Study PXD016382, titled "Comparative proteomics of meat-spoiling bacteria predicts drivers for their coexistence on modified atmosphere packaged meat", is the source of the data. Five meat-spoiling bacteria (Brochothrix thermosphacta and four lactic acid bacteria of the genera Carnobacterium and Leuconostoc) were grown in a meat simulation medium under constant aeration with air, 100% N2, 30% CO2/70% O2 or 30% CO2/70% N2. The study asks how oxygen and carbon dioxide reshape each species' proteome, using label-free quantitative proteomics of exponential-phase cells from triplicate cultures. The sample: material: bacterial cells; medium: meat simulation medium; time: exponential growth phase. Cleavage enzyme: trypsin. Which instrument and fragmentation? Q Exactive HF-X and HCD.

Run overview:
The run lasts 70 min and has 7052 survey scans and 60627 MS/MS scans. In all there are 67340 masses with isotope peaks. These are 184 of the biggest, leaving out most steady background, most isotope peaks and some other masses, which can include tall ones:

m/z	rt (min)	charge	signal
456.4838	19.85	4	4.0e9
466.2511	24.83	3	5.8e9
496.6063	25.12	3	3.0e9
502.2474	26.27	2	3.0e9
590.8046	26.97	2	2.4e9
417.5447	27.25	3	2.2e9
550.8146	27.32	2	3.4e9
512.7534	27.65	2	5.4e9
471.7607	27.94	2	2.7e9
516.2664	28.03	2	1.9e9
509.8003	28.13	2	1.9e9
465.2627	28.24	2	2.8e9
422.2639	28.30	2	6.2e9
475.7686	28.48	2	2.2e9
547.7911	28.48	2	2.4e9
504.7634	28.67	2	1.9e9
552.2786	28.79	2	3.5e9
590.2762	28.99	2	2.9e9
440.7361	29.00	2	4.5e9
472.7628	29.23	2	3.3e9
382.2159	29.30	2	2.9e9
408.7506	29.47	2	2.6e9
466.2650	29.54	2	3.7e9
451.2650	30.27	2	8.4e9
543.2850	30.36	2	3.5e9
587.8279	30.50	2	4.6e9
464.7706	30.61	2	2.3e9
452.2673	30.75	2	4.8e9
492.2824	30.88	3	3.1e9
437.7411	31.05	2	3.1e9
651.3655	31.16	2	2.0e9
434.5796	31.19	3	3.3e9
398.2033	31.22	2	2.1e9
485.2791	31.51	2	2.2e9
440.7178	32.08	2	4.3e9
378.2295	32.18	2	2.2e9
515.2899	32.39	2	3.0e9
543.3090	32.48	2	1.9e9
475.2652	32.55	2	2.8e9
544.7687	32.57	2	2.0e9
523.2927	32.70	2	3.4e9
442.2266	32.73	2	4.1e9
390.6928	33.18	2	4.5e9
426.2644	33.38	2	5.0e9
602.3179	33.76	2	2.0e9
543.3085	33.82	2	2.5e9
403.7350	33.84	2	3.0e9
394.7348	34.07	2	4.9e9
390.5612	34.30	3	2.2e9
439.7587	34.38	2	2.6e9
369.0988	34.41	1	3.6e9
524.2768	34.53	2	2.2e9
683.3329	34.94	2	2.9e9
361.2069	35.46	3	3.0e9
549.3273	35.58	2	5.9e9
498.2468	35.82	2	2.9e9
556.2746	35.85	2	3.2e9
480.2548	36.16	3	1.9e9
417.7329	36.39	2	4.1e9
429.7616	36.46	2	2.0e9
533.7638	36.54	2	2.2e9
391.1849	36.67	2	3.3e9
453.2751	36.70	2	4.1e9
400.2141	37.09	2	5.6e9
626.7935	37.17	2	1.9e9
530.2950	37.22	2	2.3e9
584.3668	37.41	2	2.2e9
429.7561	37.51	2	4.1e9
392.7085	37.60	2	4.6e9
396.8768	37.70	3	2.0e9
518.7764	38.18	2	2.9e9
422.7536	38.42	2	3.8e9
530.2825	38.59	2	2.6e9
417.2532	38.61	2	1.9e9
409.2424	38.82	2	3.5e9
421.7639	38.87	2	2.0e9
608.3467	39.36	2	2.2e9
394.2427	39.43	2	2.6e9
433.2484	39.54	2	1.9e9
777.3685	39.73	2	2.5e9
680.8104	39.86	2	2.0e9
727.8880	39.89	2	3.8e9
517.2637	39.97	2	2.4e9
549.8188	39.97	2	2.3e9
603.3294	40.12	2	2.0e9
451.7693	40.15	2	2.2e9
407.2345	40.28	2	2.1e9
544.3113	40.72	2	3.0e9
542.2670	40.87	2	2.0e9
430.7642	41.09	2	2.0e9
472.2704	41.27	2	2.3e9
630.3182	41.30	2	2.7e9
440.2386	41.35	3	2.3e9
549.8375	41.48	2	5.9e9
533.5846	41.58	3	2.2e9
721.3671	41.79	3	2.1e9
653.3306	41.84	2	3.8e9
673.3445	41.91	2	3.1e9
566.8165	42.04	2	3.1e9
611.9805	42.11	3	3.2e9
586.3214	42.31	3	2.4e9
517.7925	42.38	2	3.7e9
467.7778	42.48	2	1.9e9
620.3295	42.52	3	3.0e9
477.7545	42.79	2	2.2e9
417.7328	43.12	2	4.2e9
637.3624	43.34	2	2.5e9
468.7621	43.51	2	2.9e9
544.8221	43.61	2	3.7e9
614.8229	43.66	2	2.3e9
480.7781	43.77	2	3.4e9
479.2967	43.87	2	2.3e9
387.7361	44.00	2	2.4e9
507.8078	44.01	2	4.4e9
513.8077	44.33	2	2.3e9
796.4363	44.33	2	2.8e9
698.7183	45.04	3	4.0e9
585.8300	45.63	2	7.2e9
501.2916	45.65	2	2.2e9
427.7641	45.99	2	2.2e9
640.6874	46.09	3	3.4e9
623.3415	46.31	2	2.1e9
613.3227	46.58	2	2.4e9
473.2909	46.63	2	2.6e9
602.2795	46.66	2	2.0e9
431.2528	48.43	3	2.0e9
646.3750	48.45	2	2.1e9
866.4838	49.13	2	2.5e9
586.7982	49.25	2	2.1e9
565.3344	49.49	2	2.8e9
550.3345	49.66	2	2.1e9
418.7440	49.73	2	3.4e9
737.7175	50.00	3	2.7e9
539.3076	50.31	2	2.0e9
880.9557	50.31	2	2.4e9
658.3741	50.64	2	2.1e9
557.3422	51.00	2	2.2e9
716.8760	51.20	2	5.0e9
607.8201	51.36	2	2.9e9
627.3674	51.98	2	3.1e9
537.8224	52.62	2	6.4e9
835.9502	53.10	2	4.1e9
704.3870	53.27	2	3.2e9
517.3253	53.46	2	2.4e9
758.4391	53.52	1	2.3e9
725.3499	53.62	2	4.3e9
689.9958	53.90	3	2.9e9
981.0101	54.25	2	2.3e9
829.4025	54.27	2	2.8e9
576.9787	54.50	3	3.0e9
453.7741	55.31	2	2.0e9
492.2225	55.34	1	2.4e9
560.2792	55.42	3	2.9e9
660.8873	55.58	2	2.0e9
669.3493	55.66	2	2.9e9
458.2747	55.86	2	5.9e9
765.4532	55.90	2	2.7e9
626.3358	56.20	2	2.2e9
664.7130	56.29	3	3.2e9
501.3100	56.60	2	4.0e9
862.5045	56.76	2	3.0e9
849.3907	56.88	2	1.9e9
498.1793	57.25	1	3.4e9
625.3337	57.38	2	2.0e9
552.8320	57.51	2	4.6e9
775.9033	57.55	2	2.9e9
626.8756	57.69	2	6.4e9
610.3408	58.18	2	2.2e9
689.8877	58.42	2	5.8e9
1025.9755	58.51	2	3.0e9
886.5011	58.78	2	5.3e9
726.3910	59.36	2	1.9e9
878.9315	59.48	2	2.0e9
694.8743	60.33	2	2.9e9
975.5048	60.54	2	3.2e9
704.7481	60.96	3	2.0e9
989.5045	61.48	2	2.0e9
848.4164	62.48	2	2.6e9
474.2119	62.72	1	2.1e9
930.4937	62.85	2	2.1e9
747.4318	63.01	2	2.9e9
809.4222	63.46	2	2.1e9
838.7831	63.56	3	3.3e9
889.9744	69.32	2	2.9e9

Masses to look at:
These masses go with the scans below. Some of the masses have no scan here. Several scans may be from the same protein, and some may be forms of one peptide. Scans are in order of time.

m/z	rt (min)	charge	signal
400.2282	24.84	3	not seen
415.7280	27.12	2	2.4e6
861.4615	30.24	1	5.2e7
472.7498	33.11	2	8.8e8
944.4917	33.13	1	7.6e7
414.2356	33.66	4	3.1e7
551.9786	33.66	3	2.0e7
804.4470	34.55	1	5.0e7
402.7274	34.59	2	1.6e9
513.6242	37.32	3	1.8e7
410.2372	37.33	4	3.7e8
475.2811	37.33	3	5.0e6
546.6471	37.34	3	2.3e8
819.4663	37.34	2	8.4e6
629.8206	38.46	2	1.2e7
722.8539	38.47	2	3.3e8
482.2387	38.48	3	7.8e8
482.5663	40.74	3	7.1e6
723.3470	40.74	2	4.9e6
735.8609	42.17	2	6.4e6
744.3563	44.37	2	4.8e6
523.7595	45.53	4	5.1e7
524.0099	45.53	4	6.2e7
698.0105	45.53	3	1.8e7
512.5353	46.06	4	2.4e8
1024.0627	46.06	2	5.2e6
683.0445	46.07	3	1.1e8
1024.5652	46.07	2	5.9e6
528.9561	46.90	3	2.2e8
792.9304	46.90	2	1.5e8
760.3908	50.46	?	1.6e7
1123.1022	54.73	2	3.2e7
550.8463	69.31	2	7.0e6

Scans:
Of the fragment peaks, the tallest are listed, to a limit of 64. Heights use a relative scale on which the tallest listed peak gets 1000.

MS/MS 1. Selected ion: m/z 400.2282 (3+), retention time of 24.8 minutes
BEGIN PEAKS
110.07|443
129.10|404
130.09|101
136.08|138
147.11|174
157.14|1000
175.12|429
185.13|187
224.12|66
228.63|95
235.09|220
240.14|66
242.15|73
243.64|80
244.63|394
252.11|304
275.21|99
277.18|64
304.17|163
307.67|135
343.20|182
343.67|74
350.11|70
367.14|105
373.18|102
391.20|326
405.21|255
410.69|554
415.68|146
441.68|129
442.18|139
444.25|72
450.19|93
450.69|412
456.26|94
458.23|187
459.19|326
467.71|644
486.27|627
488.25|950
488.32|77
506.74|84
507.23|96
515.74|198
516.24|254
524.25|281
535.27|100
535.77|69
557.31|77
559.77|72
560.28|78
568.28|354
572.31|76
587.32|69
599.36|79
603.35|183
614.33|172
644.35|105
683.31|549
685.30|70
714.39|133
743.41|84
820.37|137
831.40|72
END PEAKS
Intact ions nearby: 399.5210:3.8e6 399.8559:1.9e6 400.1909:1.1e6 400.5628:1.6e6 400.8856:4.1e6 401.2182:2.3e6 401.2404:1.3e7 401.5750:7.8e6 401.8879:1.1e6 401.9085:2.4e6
Peptide matches:
#1 SRVDVSVHTAK [0.40]
#2 something else [0.60]
Peak assignments:
- 110.07: Imm-H
- 129.10: y1-H2O
- 130.09: y1-NH3
- 147.11: y1
- 228.63: y4++
- 343.20: b3
- 456.26: y4
- 458.23: b4
- 557.31: b5
- 644.35: b6
- 743.41: b7

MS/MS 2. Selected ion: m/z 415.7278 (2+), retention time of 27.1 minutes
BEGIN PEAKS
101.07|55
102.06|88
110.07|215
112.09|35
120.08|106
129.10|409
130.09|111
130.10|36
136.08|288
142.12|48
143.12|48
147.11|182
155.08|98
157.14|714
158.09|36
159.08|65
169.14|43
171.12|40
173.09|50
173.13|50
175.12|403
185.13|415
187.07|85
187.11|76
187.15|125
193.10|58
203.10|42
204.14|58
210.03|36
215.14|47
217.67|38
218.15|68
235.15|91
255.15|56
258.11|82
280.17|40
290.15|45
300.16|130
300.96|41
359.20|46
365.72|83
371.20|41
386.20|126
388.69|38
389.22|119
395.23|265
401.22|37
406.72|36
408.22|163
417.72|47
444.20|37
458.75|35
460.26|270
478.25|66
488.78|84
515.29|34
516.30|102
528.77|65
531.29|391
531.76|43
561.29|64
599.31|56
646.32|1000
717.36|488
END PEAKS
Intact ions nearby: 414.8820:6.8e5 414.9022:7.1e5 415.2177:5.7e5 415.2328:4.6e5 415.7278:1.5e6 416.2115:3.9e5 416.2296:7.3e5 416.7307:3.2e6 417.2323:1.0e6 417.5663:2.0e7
Peptide matches:
#1 LADAAVDR [0.99]
Peak assignments:
- 112.09: Imm-R-NH3
- 143.12: int(AV-CO)
- 157.14: a2
- 158.09: y1-NH3
- 159.08: int(AD-CO)
- 171.12: int(AV)
- 175.12: y1
- 185.13: b2
- 187.07: int(AD)
- 258.11: int(ADA)
- 290.15: y2
- 300.16: b3
- 371.20: y3-H2O
- 389.22: y3
- 406.72: parent-H2O++
- 460.26: y4
- 531.29: y5
- 646.32: y6
- 717.36: y7

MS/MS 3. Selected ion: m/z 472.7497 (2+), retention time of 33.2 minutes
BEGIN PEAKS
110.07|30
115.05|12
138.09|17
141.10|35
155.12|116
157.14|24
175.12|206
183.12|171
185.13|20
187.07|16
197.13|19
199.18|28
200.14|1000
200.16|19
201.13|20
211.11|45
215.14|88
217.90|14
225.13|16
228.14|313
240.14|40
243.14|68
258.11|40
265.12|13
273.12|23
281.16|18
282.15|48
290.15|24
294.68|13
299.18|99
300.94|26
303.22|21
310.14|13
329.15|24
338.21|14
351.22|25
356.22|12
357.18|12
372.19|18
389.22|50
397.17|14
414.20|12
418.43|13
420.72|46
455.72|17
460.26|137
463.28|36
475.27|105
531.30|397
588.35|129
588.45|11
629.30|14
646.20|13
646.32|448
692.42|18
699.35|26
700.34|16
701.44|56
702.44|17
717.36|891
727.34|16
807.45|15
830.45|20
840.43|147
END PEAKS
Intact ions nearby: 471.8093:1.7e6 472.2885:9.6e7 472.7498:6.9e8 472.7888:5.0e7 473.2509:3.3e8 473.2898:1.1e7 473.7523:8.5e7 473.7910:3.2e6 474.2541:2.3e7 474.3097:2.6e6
Against scan 2, the neutral mass is about 114.04 Da heavier. Shared peaks include scan 2's y1, y2, y3, y4, y5, y6 and y7. Shifted by that mass: scan 2's b2 to 299.18 (b3 here), b3 to 414.20 (b4 here).
Peptide matches:
#1 NLADAAVDR [0.99]
Peak assignments:
- 157.14: int(LA-CO)
- 175.12: y1
- 185.13: int(LA)
- 187.07: int(AD)
- 200.14: a2
- 211.11: b2-NH3
- 228.14: b2
- 258.11: int(ADA)
- 273.12: y2-NH3
- 281.16: b3-H2O
- 282.15: b3-NH3
- 290.15: y2
- 299.18: b3
- 329.15: int(ADAA)
- 357.18: int(DAAV)
- 372.19: y3-NH3
- 389.22: y3
- 397.17: b4-NH3
- 414.20: b4
- 460.26: y4
- 531.30: y5
- 629.30: y6-NH3
- 646.32: y6
- 699.35: y7-H2O
- 700.34: y7-NH3
- 717.36: y7
- 830.45: y8
Looks chimeric with: ELIIGDRK, 2+, precursor 472.29. Ions: b2 243.14, y2 303.22, b3 356.22, y4 475.27, y5 588.35, y6 701.44

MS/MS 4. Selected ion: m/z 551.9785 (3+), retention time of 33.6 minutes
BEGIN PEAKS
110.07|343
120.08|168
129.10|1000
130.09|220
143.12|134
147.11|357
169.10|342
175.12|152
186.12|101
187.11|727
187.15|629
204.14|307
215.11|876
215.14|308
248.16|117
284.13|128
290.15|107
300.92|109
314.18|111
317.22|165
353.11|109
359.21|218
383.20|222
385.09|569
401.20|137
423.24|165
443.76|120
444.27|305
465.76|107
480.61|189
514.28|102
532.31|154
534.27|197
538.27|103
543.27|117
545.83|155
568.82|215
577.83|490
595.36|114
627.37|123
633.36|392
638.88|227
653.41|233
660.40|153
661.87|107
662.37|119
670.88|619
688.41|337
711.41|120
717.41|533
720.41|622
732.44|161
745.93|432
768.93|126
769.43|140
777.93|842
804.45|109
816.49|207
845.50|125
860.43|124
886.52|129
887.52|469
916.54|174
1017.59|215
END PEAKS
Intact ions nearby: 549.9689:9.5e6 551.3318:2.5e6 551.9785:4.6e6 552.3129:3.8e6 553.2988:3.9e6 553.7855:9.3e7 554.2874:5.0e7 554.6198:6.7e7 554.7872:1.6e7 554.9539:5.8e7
Peptide matches:
#1 VDVSVHTAKPGM[Oxidation]VIGK [0.99]
Peak assignments:
- 110.07: Imm-H
- 129.10: y1-H2O
- 130.09: y1-NH3
- 147.11: y1
- 186.12: y2-H2O
- 187.11: a2
- 204.14: y2
- 215.11: b2
- 314.18: b3
- 317.22: y3
- 359.21: y7++
- 383.20: b4-H2O
- 423.24: int(VSVH)
- 480.61: y14+++
- 514.28: int(PGM[Oxidation]VI)
- 545.83: y11-CH4SO++
- 568.82: y11-H2O++
- 577.83: y11++
- 627.37: y12++
- 638.88: y13-CH4SO++
- 653.41: y7-CH4SO
- 661.87: y13-H2O++
- 662.37: y13-H2O++ iso1
- 670.88: y13++
- 688.41: y14-CH4SO++
- 711.41: y14-H2O++
- 717.41: y7
- 720.41: y14++
- 745.93: y15-CH4SO++
- 777.93: y15++
- 845.50: y8
- 916.54: y9
- 1017.59: y10

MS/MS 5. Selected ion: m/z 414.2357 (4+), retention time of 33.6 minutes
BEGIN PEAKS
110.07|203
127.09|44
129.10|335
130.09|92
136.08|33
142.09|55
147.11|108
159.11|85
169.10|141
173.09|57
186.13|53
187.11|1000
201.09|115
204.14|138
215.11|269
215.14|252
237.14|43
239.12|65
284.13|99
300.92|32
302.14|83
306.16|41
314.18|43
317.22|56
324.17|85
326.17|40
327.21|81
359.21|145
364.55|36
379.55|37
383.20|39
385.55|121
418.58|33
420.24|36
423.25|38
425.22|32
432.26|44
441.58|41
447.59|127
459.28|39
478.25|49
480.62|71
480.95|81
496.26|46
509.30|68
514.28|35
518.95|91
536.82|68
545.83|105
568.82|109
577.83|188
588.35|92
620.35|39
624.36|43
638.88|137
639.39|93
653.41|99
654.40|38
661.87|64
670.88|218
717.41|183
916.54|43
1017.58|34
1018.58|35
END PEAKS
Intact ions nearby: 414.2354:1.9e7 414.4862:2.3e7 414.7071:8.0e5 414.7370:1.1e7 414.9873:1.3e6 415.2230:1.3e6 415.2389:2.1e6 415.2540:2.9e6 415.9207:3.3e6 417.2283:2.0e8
Same neutral mass as scan 4, in a different charge state and at about the same time. Recurring here: that scan's y3, y7, y7++, y9, y10, y11++, y13++ and y14+++.
Peptide matches:
#1 VDVSVHTAKPGM[Oxidation]VIGK [0.99]
Peak assignments:
- 110.07: Imm-H
- 129.10: y1-H2O
- 130.09: y1-NH3
- 147.11: y1
- 159.11: y3++
- 173.09: int(TA)
- 186.13: y2-H2O
- 187.11: a2
- 204.14: y2
- 215.11: b2
- 237.14: int(VH)
- 239.12: int(HT)
- 284.13: int(DVS-H2O)
- 302.14: int(DVS)
- 306.16: int(SVH-H2O)
- 314.18: b3
- 317.22: y3
- 324.17: int(SVH)
- 327.21: y7-CH4SO++
- 359.21: y7++
- 383.20: b4-H2O
- 385.55: y11+++
- 418.58: y12+++
- 423.25: y8++
- 425.22: int(SVHT)
- 447.59: y13+++
- 480.62: y14+++
- 480.95: y14+++ iso1
- 509.30: y10++
- 514.28: int(PGM[Oxidation]VI)
- 518.95: y15+++
- 545.83: y11-CH4SO++
- 568.82: y11-H2O++
- 577.83: y11++
- 620.35: y6
- 638.88: y13-CH4SO++
- 653.41: y7-CH4SO
- 661.87: y13-H2O++
- 670.88: y13++
- 717.41: y7
- 916.54: y9
- 1017.58: y10
- 1018.58: y10 iso1

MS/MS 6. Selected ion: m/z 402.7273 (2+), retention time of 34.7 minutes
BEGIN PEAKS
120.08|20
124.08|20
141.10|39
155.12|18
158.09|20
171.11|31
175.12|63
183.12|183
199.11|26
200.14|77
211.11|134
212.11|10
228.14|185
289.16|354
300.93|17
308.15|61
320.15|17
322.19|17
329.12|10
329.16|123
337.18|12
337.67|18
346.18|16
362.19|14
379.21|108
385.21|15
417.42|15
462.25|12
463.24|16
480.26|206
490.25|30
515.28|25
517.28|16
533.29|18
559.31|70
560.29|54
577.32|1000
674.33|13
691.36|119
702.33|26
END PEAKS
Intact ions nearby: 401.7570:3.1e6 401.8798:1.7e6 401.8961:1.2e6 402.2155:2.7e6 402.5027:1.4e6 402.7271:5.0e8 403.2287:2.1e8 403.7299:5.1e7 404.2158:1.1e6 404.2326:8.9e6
Peptide matches:
#1 INPTGFR [0.99]
Peak assignments:
- 120.08: Imm-F
- 158.09: y1-NH3
- 171.11: int(PT-CO)
- 175.12: y1
- 199.11: int(PT)
- 200.14: a2
- 211.11: b2-NH3
- 228.14: b2
- 289.16: y5++
- 322.19: y2
- 337.18: y6-H2O++
- 337.67: y6-NH3++
- 346.18: y6++
- 362.19: y3-NH3
- 379.21: y3
- 462.25: y4-H2O
- 463.24: y4-NH3
- 480.26: y4
- 559.31: y5-H2O
- 560.29: y5-NH3
- 577.32: y5
- 674.33: y6-NH3
- 691.36: y6

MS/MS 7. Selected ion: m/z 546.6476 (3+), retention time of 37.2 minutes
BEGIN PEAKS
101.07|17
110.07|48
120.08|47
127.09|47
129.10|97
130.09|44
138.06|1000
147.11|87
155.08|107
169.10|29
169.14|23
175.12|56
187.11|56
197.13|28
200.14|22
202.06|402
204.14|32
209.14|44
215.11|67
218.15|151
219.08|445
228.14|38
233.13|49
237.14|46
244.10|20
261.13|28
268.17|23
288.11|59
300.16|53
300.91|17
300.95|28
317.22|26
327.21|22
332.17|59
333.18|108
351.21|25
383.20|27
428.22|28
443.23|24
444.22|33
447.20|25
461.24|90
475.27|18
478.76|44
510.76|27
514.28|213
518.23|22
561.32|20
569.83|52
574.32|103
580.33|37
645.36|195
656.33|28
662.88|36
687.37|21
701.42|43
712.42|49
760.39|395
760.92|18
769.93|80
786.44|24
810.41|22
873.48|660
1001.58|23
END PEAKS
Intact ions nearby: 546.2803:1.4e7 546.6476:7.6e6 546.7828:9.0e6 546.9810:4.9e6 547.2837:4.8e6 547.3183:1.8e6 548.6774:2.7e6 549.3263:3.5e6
Relative to scan 4, the neutral mass is about 15.99 Da lighter. Recurring here: scan 4's b2, y1, y2 and y3. Shifted by that mass, divided by the ion's charge: that scan's y7 to 701.42, y7++ to 351.21, y10 to 1001.58, y11++ to 569.83, y13++ to 662.88.
Peptide matches:
#1 VDVSVHTAKPGMVIGK [0.90]
Peak assignments:
- 110.07: Imm-H
- 129.10: y1-H2O
- 130.09: y1-NH3
- 147.11: y1
- 187.11: a2
- 204.14: y2
- 215.11: b2
- 317.22: y3
- 351.21: y7++
- 383.20: b4-H2O
- 561.32: y11-NH3++
- 569.83: y11++
- 662.88: y13++
- 701.42: y7
- 712.42: y14++
- 760.92: y15-H2O++
- 769.93: y15++
- 1001.58: y10
Looks chimeric with: AM[Oxidation]LDALQDAK, 2+, precursor 546.28. Ions: y2 218.15, b2 219.08, b3 332.17, y3 333.18, b4 447.20, y4 461.24, b5 518.23, y6 645.36, y7 760.39, y8 873.48

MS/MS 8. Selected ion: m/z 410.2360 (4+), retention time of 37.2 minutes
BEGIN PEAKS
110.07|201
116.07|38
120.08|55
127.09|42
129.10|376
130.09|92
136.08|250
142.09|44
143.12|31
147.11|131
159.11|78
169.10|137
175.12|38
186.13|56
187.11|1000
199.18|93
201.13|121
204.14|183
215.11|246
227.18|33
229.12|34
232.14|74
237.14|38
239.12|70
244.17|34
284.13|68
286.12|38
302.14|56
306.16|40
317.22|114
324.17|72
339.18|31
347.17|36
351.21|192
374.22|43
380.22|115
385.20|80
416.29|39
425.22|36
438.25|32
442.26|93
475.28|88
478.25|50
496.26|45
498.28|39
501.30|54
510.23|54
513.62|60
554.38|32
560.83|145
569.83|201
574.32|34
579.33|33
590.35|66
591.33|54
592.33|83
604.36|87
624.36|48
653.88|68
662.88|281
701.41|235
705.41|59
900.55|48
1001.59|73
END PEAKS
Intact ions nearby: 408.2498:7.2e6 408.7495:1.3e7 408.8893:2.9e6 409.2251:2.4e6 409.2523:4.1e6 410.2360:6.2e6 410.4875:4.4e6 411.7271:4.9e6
Same neutral mass as scan 7, at another charge and at about the same time. The peaks in common include scan 7's y1, y2, y3, y7, y7++, y10, y11++ and y13++.
Peptide matches:
#1 VDVSVHTAKPGMVIGK [0.99]
Peak assignments:
- 110.07: Imm-H
- 129.10: y1-H2O
- 130.09: y1-NH3
- 147.11: y1
- 159.11: y3++
- 186.13: y2-H2O
- 187.11: a2
- 204.14: y2
- 215.11: b2
- 237.14: int(VH)
- 239.12: int(HT)
- 284.13: int(DVS-H2O)
- 286.12: int(PGM)
- 302.14: int(DVS)
- 306.16: int(SVH-H2O)
- 317.22: y3
- 324.17: int(SVH)
- 351.21: y7++
- 380.22: y11+++
- 385.20: int(PGMV)
- 416.29: y4
- 438.25: int(HTAK)
- 442.26: y13+++
- 475.28: y14+++
- 498.28: int(PGMVI)
- 501.30: y10++
- 513.62: y15+++
- 560.83: y11-H2O++
- 569.83: y11++
- 604.36: y6
- 653.88: y13-H2O++
- 662.88: y13++
- 701.41: y7
- 900.55: y9
- 1001.59: y10

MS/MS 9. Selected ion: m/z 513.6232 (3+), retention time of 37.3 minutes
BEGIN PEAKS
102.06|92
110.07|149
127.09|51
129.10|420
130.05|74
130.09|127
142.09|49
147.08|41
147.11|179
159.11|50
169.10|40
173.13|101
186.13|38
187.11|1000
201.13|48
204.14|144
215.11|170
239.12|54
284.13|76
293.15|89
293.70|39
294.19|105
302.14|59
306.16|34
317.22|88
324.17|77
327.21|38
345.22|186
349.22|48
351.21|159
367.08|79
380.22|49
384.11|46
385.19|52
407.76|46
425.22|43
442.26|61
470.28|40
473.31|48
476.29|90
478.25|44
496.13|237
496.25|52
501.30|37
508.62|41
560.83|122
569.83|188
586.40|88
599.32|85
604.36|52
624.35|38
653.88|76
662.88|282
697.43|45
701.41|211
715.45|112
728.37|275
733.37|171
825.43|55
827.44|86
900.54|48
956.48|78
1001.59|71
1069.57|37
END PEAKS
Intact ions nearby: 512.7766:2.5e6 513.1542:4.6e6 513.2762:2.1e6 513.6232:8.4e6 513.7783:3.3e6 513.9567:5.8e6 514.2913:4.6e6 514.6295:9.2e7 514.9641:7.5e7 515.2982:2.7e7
Relative to scan 8, the neutral mass is about 99.07 Da lighter. The two peak together, so the shorter may have broken off the longer in the ion source. The peaks in common include scan 8's y6, y7, y7++, y9, y10, y10++, y11++ and y13++.
Peptide matches:
#1 DVSVHTAKPGMVIGK [0.99]
Peak assignments:
- 110.07: Imm-H
- 129.10: y1-H2O
- 130.09: y1-NH3
- 147.11: y1
- 159.11: y3++
- 186.13: y2-H2O
- 187.11: a2
- 204.14: y2
- 215.11: b2
- 239.12: int(HT)
- 284.13: b3-H2O
- 302.14: b3
- 306.16: int(SVH-H2O)
- 317.22: y3
- 324.17: int(SVH)
- 351.21: y7++
- 385.19: int(PGMV)
- 425.22: int(SVHT)
- 442.26: y9-NH3++
- 501.30: y10++
- 560.83: y11-H2O++
- 569.83: y11++
- 604.36: y6
- 653.88: y13-H2O++
- 662.88: y13++
- 701.41: y7
- 900.54: y9
- 1001.59: y10

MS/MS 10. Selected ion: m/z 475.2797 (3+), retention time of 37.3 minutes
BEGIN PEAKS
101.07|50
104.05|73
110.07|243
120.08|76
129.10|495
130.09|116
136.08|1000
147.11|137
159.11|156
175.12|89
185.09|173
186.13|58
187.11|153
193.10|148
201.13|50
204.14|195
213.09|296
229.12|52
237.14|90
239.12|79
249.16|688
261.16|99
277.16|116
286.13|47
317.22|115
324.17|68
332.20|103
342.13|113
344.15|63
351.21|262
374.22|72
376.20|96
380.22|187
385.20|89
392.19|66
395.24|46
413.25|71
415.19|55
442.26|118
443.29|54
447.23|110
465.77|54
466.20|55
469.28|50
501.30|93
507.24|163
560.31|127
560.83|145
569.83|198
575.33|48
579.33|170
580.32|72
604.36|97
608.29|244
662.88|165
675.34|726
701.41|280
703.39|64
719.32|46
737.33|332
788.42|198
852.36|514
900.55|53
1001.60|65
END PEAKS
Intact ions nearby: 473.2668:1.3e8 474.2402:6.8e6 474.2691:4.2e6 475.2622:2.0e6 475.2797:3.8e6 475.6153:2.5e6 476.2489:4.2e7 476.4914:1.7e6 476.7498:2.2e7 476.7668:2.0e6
Against scan 9, this peptide measures about 115.03 Da lighter. The two peak together, so the shorter may have broken off the longer in the ion source. The peaks in common include that scan's y6, y7, y7++, y9, y10, y10++, y11++ and y13++. Shifted by that mass: scan 9's b3 to 187.11 (b2 here).
Peptide matches:
#1 VSVHTAKPGMVIGK [0.99]
Peak assignments:
- 104.05: Imm-M
- 110.07: Imm-H
- 129.10: y1-H2O
- 130.09: y1-NH3
- 147.11: y1
- 159.11: y3++
- 186.13: y2-H2O
- 187.11: b2
- 204.14: y2
- 286.13: int(PGM)
- 317.22: y3
- 324.17: int(SVH)
- 351.21: y7++
- 380.22: y11+++
- 385.20: int(PGMV)
- 413.25: y12+++
- 442.26: y9-NH3++
- 469.28: parent-H2O+++
- 501.30: y10++
- 560.83: y11-H2O++
- 569.83: y11++
- 604.36: y6
- 662.88: y13++
- 701.41: y7
- 900.55: y9
- 1001.60: y10

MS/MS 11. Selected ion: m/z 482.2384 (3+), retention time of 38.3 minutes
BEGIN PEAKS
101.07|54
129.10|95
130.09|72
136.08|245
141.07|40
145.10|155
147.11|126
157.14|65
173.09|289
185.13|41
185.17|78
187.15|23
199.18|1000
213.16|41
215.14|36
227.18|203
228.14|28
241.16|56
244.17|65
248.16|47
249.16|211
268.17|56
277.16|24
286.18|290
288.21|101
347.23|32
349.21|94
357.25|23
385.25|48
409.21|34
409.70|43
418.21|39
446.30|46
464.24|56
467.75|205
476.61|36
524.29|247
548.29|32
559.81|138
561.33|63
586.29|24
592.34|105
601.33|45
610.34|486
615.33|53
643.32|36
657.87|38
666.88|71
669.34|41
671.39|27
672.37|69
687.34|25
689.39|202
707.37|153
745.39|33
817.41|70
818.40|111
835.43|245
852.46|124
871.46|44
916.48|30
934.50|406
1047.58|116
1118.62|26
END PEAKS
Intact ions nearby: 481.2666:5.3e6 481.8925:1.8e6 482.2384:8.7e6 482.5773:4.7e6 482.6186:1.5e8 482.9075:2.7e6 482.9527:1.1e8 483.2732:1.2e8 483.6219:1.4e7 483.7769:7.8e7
Peptide matches:
#1 ADYANQLHEDLR [0.90]
Peak assignments:
- 136.08: Imm-Y
- 288.21: y2
- 548.29: y9++
- 669.34: y5

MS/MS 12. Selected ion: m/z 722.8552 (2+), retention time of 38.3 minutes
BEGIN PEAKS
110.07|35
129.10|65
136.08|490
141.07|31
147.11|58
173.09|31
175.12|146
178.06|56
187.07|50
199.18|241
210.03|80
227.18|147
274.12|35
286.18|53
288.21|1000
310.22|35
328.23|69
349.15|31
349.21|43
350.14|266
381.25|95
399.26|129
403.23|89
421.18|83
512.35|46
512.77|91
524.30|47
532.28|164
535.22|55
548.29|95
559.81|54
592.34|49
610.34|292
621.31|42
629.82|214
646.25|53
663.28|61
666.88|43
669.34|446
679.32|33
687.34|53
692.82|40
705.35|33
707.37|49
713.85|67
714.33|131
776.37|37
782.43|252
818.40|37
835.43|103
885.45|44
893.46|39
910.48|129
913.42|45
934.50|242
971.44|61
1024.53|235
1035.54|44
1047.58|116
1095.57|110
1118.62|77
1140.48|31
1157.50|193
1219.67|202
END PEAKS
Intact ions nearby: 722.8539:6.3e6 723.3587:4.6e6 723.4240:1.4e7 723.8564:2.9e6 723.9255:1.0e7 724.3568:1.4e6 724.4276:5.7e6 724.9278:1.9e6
Same neutral mass as scan 11, in a different charge state and at about the same time. The peaks in common include that scan's y2, y5 and y9++.
Peptide matches:
#1 ADYANQLHEDLR [0.99]
Peak assignments:
- 110.07: Imm-H
- 136.08: Imm-Y
- 175.12: y1
- 187.07: b2
- 288.21: y2
- 349.15: int(YAN)
- 350.14: b3
- 403.23: y3
- 421.18: b4
- 512.77: y8++
- 532.28: y4
- 535.22: b5
- 548.29: y9++
- 621.31: y10-NH3++
- 629.82: y10++
- 646.25: b6-NH3
- 663.28: b6
- 669.34: y5
- 687.34: y11++
- 713.85: parent-H2O++
- 776.37: b7
- 782.43: y6
- 893.46: y7-NH3
- 910.48: y7
- 913.42: b8
- 1024.53: y8
- 1095.57: y9
- 1140.48: b10-NH3
- 1157.50: b10
Looks chimeric with: LITAIVQDKDTTK, 2+, precursor 723.42. Ions: y1 147.11, b2 227.18, b3 328.23, y3 349.21, b4 399.26, b5 512.35, y5 592.34, y6 707.37, y7 835.43, y8 934.50, y9 1047.58, y10 1118.62, y11 1219.67

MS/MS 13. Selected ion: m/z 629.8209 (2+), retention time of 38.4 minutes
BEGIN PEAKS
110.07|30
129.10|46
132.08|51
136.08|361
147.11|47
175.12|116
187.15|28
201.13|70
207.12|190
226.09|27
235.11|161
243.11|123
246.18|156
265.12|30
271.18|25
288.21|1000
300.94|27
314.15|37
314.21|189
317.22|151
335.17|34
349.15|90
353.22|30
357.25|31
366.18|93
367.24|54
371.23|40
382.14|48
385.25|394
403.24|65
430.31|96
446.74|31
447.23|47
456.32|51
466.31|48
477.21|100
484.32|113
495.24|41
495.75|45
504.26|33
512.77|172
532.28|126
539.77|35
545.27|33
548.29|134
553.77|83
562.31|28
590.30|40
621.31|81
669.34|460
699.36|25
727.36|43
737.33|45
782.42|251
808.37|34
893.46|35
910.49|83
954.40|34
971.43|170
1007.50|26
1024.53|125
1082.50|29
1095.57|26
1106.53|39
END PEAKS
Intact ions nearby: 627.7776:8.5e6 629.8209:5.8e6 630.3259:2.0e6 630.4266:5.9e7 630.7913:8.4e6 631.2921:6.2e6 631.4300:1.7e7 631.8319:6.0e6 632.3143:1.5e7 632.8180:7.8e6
Relative to scan 11, this peptide measures about 186.07 Da lighter. The two peak together, so the shorter may have broken off the longer in the ion source. Shared peaks include scan 11's y2, y5 and y9++.
Peptide matches:
#1 YANQLHEDLR [0.99]
Peak assignments:
- 110.07: Imm-H
- 136.08: Imm-Y
- 175.12: y1
- 207.12: a2
- 235.11: b2
- 243.11: int(NQ)
- 271.18: y2-NH3
- 288.21: y2
- 314.15: int(ANQ)
- 335.17: y5++
- 349.15: b3
- 382.14: int(HED)
- 403.24: y3
- 446.74: y7-H2O++
- 447.23: y7-NH3++
- 477.21: b4
- 504.26: y8-NH3++
- 512.77: y8++
- 532.28: y4
- 539.77: y9-NH3++
- 548.29: y9++
- 562.31: a5
- 590.30: b5
- 621.31: parent-NH3++
- 669.34: y5
- 699.36: a6
- 727.36: b6
- 782.42: y6
- 893.46: y7-NH3
- 910.49: y7
- 954.40: b8-NH3
- 971.43: b8
- 1007.50: y8-NH3
- 1024.53: y8
- 1095.57: y9

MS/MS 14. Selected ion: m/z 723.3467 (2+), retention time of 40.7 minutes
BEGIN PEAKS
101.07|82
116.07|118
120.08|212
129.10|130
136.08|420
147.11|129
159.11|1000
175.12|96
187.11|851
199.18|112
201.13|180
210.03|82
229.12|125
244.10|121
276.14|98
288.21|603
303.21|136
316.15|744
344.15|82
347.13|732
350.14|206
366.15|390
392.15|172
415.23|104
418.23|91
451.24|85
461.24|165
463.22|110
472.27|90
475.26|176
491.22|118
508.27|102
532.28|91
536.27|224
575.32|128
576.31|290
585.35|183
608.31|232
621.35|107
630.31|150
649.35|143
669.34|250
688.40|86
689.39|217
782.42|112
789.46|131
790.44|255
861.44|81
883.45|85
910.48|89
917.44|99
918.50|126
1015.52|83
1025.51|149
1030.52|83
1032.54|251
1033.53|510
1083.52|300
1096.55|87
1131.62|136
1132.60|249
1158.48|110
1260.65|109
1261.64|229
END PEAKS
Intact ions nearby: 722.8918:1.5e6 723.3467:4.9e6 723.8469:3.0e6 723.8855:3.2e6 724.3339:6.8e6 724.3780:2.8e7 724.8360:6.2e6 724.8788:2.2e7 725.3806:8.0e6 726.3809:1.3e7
Relative to scan 12, this peptide measures about 0.98 Da heavier. Shared peaks include that scan's b3, y1, y2, y4, y5, y6 and y7. Moved by the same mass, divided by the ion's charge: scan 12's b10 to 1158.48, y8 to 1025.51, y9 to 1096.55, y10++ to 630.31.
Peptide matches:
#1 ADYAN[Deamidated]QLHEDLR [0.98]
Peak assignments:
- 101.07: Imm-Q
- 136.08: Imm-Y
- 175.12: y1
- 288.21: y2
- 350.14: b3
- 532.28: y4
- 630.31: y10++
- 669.34: y5
- 782.42: y6
- 910.48: y7
- 1025.51: y8
- 1096.55: y9
- 1158.48: b10

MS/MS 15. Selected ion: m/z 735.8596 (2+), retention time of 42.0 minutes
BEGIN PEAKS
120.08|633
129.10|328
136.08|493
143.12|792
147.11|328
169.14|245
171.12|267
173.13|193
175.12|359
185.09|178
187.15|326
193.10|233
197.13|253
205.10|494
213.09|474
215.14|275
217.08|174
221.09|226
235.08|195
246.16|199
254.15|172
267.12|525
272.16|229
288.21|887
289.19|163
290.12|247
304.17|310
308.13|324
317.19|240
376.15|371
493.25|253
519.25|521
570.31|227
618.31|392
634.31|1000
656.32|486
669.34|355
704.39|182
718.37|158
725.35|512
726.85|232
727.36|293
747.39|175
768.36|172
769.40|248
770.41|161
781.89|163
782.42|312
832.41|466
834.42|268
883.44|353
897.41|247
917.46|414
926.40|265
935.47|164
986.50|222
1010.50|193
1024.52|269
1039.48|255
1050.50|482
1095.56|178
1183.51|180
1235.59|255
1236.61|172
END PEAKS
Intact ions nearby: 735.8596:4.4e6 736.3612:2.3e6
Against scan 12, this peptide measures about 26.01 Da heavier. Recurring here: that scan's y1, y2, y5, y6, y8 and y9. Moved by the same mass: scan 12's b3 to 376.15, b10 to 1183.51.
Peptide matches:
#1 [Delta:H(2)C(2)]-ADYANQLHEDLR [0.70]
#2 something else [0.30]
Peak assignments:
- 136.08: Imm-Y
- 175.12: y1
- 185.09: a2
- 213.09: b2
- 288.21: y2
- 376.15: b3
- 669.34: y5
- 726.85: parent-H2O++
- 727.36: parent-NH3++
- 782.42: y6
- 1024.52: y8
- 1095.56: y9
- 1183.51: b10

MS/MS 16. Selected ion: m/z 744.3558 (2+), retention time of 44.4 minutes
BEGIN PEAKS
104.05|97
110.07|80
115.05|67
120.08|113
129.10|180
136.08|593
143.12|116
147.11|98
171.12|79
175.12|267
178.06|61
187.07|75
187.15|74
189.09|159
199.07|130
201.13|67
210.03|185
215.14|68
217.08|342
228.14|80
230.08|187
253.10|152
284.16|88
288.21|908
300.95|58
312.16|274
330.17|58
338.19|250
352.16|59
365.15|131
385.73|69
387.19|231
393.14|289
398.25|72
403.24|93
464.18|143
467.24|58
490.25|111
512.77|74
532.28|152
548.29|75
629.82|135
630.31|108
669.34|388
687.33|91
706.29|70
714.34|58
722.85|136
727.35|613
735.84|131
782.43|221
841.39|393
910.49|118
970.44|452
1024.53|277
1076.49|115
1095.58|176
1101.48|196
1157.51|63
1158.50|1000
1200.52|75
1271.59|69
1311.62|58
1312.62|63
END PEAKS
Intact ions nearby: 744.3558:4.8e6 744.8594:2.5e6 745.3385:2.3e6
Relative to scan 12, this peptide measures about 43.00 Da heavier. The peaks in common include that scan's y5, y6, y7, y8, y8++, y9++, y10++ and y11++. Moved by the same mass: that scan's b2 to 230.08, b3 to 393.14, b4 to 464.18, b6 to 706.29, b10 to 1200.52.
Peptide matches:
#1 [Carbamyl]-ADYANQLHEDLR [0.85]
#2 something else [0.15]
Peak assignments:
- 110.07: Imm-H
- 115.05: b1
- 136.08: Imm-Y
- 175.12: y1
- 230.08: b2
- 288.21: y2
- 365.15: a3
- 393.14: b3
- 403.24: y3
- 464.18: b4
- 512.77: y8++
- 532.28: y4
- 548.29: y9++
- 629.82: y10++
- 669.34: y5
- 687.33: y11++
- 706.29: b6
- 735.84: parent-NH3++
- 782.43: y6
- 910.49: y7
- 1024.53: y8
- 1200.52: b10

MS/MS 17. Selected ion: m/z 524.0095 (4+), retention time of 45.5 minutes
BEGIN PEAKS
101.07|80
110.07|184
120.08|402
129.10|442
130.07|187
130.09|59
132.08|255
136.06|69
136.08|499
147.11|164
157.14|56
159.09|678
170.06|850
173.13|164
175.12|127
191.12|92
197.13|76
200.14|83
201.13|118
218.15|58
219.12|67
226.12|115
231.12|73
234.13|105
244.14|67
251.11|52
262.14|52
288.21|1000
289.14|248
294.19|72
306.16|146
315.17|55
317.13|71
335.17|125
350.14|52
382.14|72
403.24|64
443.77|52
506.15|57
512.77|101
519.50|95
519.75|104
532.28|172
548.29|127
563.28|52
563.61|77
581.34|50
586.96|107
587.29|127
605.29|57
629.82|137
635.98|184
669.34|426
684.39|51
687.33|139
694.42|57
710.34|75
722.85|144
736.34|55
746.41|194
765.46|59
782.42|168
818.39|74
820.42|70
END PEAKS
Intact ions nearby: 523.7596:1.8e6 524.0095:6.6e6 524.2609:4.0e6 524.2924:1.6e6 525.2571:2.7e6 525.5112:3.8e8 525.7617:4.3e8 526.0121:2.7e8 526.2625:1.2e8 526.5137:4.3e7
Peptide matches:
#1 WFADKADYANQLHEDLR via the M+1 peak [0.99]
Peak assignments:
- 101.07: Imm-Q
- 110.07: Imm-H
- 120.08: Imm-F
- 136.08: Imm-Y
- 159.09: Imm-W
- 175.12: y1
- 191.12: int(FA-CO)
- 200.14: int(KA)
- 219.12: int(FA)
- 288.21: y2
- 306.16: a2
- 315.17: int(ADK)
- 335.17: y5++
- 350.14: int(ADY)
- 382.14: int(HED)
- 403.24: y3
- 512.77: y8++
- 519.50: parent-NH3++++
- 519.75: parent-NH3++++ iso1
- 532.28: y4
- 548.29: y9++
- 563.28: y14+++
- 563.61: y14+++ iso1
- 586.96: y15+++
- 587.29: y15+++ iso1
- 629.82: y10++
- 635.98: y16+++
- 669.34: y5
- 687.33: y11++
- 722.85: y12++
- 782.42: y6

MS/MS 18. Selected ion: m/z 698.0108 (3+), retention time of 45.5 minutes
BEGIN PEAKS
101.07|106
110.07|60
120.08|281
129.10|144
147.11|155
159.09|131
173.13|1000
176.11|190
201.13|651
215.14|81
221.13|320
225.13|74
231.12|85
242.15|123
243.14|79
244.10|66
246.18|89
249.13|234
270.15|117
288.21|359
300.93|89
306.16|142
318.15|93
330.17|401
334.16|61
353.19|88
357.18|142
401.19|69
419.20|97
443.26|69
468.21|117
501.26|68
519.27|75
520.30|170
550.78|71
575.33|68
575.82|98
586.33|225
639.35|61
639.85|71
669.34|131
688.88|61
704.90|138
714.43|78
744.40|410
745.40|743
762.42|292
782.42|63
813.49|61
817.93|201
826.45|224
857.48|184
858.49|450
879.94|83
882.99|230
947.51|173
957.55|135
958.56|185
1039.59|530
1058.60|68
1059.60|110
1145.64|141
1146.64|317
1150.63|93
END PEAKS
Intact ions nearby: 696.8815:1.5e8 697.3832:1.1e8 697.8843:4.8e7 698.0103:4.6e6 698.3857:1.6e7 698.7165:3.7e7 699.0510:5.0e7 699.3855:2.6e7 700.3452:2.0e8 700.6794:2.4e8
Relative to scan 12, the neutral mass is about 647.31 Da heavier. Shared peaks include scan 12's y2, y5 and y6.
Peptide matches:
#1 WFADKADYANQLHEDLR [0.90]
Peak assignments:
- 101.07: Imm-Q
- 110.07: Imm-H
- 120.08: Imm-F
- 159.09: Imm-W
- 288.21: y2
- 306.16: a2
- 334.16: b2
- 669.34: y5
- 782.42: y6
- 879.94: y15++
Looks chimeric with: SLELQDLQQPEVKPNEVK, 3+, precursor 698.71. Ions: y1 147.11, b2 201.13, y2 246.18, b3 330.17, b4 443.26, y5 586.33, y7 813.49, y9 1039.59

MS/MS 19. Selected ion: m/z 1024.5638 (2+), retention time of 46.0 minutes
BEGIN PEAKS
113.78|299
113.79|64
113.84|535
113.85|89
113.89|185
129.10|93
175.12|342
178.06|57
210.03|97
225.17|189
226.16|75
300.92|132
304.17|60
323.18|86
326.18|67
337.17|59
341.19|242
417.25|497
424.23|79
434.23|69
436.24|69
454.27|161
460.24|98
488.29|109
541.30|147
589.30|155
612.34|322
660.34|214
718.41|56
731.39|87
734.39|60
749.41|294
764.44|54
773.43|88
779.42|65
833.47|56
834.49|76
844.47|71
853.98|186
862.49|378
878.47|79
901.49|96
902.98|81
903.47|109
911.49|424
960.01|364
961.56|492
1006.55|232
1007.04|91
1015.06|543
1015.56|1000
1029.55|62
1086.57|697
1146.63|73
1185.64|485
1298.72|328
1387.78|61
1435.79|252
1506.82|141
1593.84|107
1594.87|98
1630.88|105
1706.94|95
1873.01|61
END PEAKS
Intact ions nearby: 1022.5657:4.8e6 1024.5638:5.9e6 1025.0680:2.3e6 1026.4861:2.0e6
Peptide matches:
#1 KPDLSAHLVGQQIAGDLER via the M+1 peak [0.99]
Peak assignments:
- 175.12: y1
- 226.16: b2
- 304.17: y2
- 323.18: b3-H2O
- 326.18: int(PDL)
- 341.19: b3
- 417.25: y3
- 454.27: b4
- 541.30: b5
- 589.30: y5
- 612.34: b6
- 660.34: y6
- 731.39: b7-H2O
- 749.41: b7
- 773.43: y7
- 834.49: a8
- 853.98: y16++
- 862.49: b8
- 901.49: y8
- 902.98: y17-NH3++
- 903.47: y17-NH3++ iso1
- 911.49: y17++
- 960.01: y18++
- 961.56: b9
- 1015.06: parent-H2O++
- 1015.56: parent-NH3++
- 1029.55: y9
- 1086.57: y10
- 1146.63: b11
- 1185.64: y11
- 1298.72: y12
- 1387.78: b13
- 1435.79: y13
- 1506.82: y14
- 1593.84: y15
- 1630.88: b16
- 1706.94: y16
- 1873.01: b18

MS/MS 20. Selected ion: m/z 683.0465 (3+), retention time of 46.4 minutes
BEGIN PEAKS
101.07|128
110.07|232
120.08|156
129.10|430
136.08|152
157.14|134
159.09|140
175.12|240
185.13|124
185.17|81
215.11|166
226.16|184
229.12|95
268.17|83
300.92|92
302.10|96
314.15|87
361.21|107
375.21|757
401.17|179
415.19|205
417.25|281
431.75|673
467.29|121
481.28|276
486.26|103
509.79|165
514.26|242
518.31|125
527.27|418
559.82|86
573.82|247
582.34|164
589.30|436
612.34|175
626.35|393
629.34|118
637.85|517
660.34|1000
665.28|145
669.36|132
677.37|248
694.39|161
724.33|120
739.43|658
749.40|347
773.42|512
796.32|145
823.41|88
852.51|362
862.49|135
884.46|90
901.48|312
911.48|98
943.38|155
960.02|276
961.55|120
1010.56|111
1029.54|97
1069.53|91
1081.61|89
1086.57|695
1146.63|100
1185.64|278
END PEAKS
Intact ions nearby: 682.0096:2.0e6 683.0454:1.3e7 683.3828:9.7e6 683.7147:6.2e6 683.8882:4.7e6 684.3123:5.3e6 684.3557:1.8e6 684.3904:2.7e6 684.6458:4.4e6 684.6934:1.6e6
Peptide matches:
#1 KPDLSAHLVGQQIAGDLER [0.99]
Peak assignments:
- 101.07: Imm-Q
- 110.07: Imm-H
- 157.14: int(IA-CO)
- 175.12: y1
- 185.13: int(IA)
- 226.16: b2
- 229.12: int(DL)
- 314.15: int(GQQ)
- 375.21: b7++
- 415.19: int(GDLE)
- 417.25: y3
- 431.75: b8++
- 481.28: b9++
- 509.79: b10++
- 573.82: b11++
- 589.30: y5
- 612.34: b6
- 629.34: b12-NH3++
- 637.85: b12++
- 660.34: y6
- 677.37: parent-NH3+++
- 694.39: b13++
- 749.40: b7
- 773.42: y7
- 862.49: b8
- 884.46: y8-NH3
- 901.48: y8
- 911.48: y17++
- 960.02: y18++
- 961.55: b9
- 1029.54: y9
- 1069.53: y10-NH3
- 1086.57: y10
- 1185.64: y11
Looks chimeric with: VDADLIIVGAHSR, 2+, precursor 683.39. Ions: b2 215.11, b4 401.17, b5 514.26, y5 527.27, y6 626.35, y7 739.43, y8 852.51

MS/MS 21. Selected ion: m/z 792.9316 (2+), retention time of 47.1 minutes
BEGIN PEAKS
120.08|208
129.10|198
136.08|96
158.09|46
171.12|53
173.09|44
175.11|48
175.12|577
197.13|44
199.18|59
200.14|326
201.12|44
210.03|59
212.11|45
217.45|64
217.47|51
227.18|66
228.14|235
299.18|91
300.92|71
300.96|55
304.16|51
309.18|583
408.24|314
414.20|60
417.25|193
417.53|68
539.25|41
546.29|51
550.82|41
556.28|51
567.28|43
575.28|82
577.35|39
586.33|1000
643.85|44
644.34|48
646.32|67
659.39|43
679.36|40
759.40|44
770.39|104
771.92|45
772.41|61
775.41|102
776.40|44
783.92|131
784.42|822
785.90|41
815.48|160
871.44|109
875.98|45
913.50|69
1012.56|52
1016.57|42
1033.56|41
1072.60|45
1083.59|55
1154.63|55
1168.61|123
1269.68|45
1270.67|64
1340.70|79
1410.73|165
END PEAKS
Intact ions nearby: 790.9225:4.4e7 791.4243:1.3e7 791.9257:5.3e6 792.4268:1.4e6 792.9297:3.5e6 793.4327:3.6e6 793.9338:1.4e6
Compared with scan 3, this peptide measures about 640.36 Da heavier. The peaks in common include that scan's b2, b3, b4 and y1.
Peptide matches:
#1 NLADAAVDRIEIER [0.99]
Peak assignments:
- 158.09: y1-NH3
- 171.12: int(AV)
- 175.12: y1
- 200.14: a2
- 228.14: b2
- 299.18: b3
- 304.16: y2
- 414.20: b4
- 417.25: y3
- 539.25: b6-NH3
- 546.29: y4
- 550.82: y9++
- 556.28: b6
- 586.33: y10++
- 643.85: y11++
- 659.39: y5
- 679.36: y12++
- 783.92: parent-H2O++
- 784.42: parent-NH3++
- 815.48: y6
- 1012.56: y8-NH3
- 1083.59: y9-NH3
- 1154.63: y10-NH3
- 1168.61: b11
- 1340.70: y12-NH3
- 1410.73: b13

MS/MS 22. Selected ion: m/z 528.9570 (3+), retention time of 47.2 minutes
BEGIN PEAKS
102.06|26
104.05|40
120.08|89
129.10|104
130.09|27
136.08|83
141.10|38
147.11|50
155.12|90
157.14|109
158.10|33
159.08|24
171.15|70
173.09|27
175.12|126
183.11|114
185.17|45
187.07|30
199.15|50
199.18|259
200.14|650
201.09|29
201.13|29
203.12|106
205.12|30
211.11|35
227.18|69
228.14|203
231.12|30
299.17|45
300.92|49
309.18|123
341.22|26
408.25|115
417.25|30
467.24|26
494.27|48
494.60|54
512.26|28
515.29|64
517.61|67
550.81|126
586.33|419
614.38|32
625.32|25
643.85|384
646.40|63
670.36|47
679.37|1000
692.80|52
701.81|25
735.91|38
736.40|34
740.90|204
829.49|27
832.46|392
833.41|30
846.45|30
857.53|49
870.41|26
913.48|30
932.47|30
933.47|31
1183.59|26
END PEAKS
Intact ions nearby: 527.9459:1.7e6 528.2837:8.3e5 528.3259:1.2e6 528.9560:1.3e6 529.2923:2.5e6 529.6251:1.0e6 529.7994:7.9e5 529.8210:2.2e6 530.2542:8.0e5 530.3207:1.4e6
Same neutral mass as scan 21, at another charge and at about the same time. The peaks in common include scan 21's b2, b3, y1, y3, y9++, y10++, y11++ and y12++.
Peptide matches:
#1 NLADAAVDRIEIER [0.99]
Peak assignments:
- 102.06: Imm-E
- 159.08: int(AD-CO)
- 175.12: y1
- 187.07: int(AD)
- 200.14: a2
- 211.11: b2-NH3
- 228.14: b2
- 299.17: b3
- 408.25: y6++
- 417.25: y3
- 515.29: y8++
- 550.81: y9++
- 586.33: y10++
- 643.85: y11++
- 670.36: y12-H2O++
- 679.37: y12++
- 735.91: y13++
- 913.48: y7-NH3

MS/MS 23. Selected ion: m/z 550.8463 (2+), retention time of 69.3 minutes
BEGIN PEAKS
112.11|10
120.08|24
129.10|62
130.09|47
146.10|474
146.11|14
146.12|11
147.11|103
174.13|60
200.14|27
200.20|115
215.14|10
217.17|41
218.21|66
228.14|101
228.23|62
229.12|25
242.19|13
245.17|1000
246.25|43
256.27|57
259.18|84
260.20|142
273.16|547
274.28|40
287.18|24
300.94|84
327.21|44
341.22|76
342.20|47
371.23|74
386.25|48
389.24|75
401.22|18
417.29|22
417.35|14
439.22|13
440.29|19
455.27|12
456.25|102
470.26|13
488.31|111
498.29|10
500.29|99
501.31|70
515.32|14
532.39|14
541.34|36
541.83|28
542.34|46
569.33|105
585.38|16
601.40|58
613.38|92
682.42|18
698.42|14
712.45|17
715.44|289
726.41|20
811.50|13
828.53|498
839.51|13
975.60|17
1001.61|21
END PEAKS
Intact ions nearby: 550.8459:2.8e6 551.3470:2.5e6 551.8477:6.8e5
Peptide matches:
#1 [Delta:H(2)C(2)]-VFINIVEIK [0.80]
#2 something else [0.20]
Peak assignments:
- 120.08: Imm-F
- 129.10: y1-H2O
- 130.09: y1-NH3
- 147.11: y1
- 200.14: int(IN-CO)
- 228.14: int(IN)
- 229.12: int(VE)
- 242.19: y2-H2O
- 245.17: a2
- 260.20: y2
- 273.16: b2
- 327.21: int(NIV)
- 341.22: int(INI)
- 342.20: int(IVE)
- 371.23: y3-H2O
- 386.25: b3
- 389.24: y3
- 440.29: int(INIV)
- 456.25: int(NIVE)
- 488.31: y4
- 500.29: b4
- 542.34: parent-NH3++
- 585.38: a5
- 601.40: y5
- 613.38: b5
- 698.42: y6-NH3
- 712.45: b6
- 715.44: y6
- 811.50: y7-NH3
- 828.53: y7
- 975.60: y8

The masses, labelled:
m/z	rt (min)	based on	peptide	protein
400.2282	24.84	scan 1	SRVDVSVHTAK (only a guess)	rpsC, if the peptide is right
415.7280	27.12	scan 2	LADAAVDR	rpsC
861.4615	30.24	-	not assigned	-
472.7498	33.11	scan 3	NLADAAVDR	rpsC
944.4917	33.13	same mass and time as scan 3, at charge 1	NLADAAVDR	rpsC
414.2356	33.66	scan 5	VDVSVHTAKPGM[Oxidation]VIGK	rpsC
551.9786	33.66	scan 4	VDVSVHTAKPGM[Oxidation]VIGK	rpsC
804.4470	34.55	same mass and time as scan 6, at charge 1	INPTGFR	rpsC
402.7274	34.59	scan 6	INPTGFR	rpsC
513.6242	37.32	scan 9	DVSVHTAKPGMVIGK	rpsC
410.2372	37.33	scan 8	VDVSVHTAKPGMVIGK	rpsC
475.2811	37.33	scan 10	VSVHTAKPGMVIGK	rpsC
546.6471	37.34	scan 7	VDVSVHTAKPGMVIGK	rpsC
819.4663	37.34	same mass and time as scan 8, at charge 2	VDVSVHTAKPGMVIGK	rpsC
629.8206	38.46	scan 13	YANQLHEDLR	rpsC
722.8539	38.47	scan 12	ADYANQLHEDLR	rpsC
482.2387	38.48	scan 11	ADYANQLHEDLR	rpsC
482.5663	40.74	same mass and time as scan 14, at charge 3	ADYAN[Deamidated]QLHEDLR	rpsC
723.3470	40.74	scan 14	ADYAN[Deamidated]QLHEDLR	rpsC
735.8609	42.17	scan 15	[Delta:H(2)C(2)]-ADYANQLHEDLR (uncertain)	rpsC, if the peptide is right
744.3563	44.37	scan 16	[Carbamyl]-ADYANQLHEDLR	rpsC
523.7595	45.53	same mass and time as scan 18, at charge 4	WFADKADYANQLHEDLR	rpsC
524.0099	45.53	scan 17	WFADKADYANQLHEDLR via the M+1 peak	rpsC
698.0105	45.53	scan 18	WFADKADYANQLHEDLR	rpsC
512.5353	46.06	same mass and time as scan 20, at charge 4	KPDLSAHLVGQQIAGDLER	rpsC
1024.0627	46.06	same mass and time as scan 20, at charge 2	KPDLSAHLVGQQIAGDLER	rpsC
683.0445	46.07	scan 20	KPDLSAHLVGQQIAGDLER	rpsC
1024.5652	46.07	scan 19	KPDLSAHLVGQQIAGDLER via the M+1 peak	rpsC
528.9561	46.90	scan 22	NLADAAVDRIEIER	rpsC
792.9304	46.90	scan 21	NLADAAVDRIEIER	rpsC
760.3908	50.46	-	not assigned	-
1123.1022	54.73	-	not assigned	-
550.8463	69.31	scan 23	[Delta:H(2)C(2)]-VFINIVEIK (uncertain)	rpsC, if the peptide is right

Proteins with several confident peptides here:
- Scans 2, 3, 4, 5, 6, 7, 8, 9, 10, 11, 12, 13, 14, 16, 17, 18, 19, 20, 21 and 22: 11 peptides of Small ribosomal subunit protein uS3 (rpsC, A0AB35G0I9). These scans cover residues 5-11, 22-38, 46-59, 65-80 and 116-134 of its 223 residues. Scans 1, 15 and 23 may belong here too.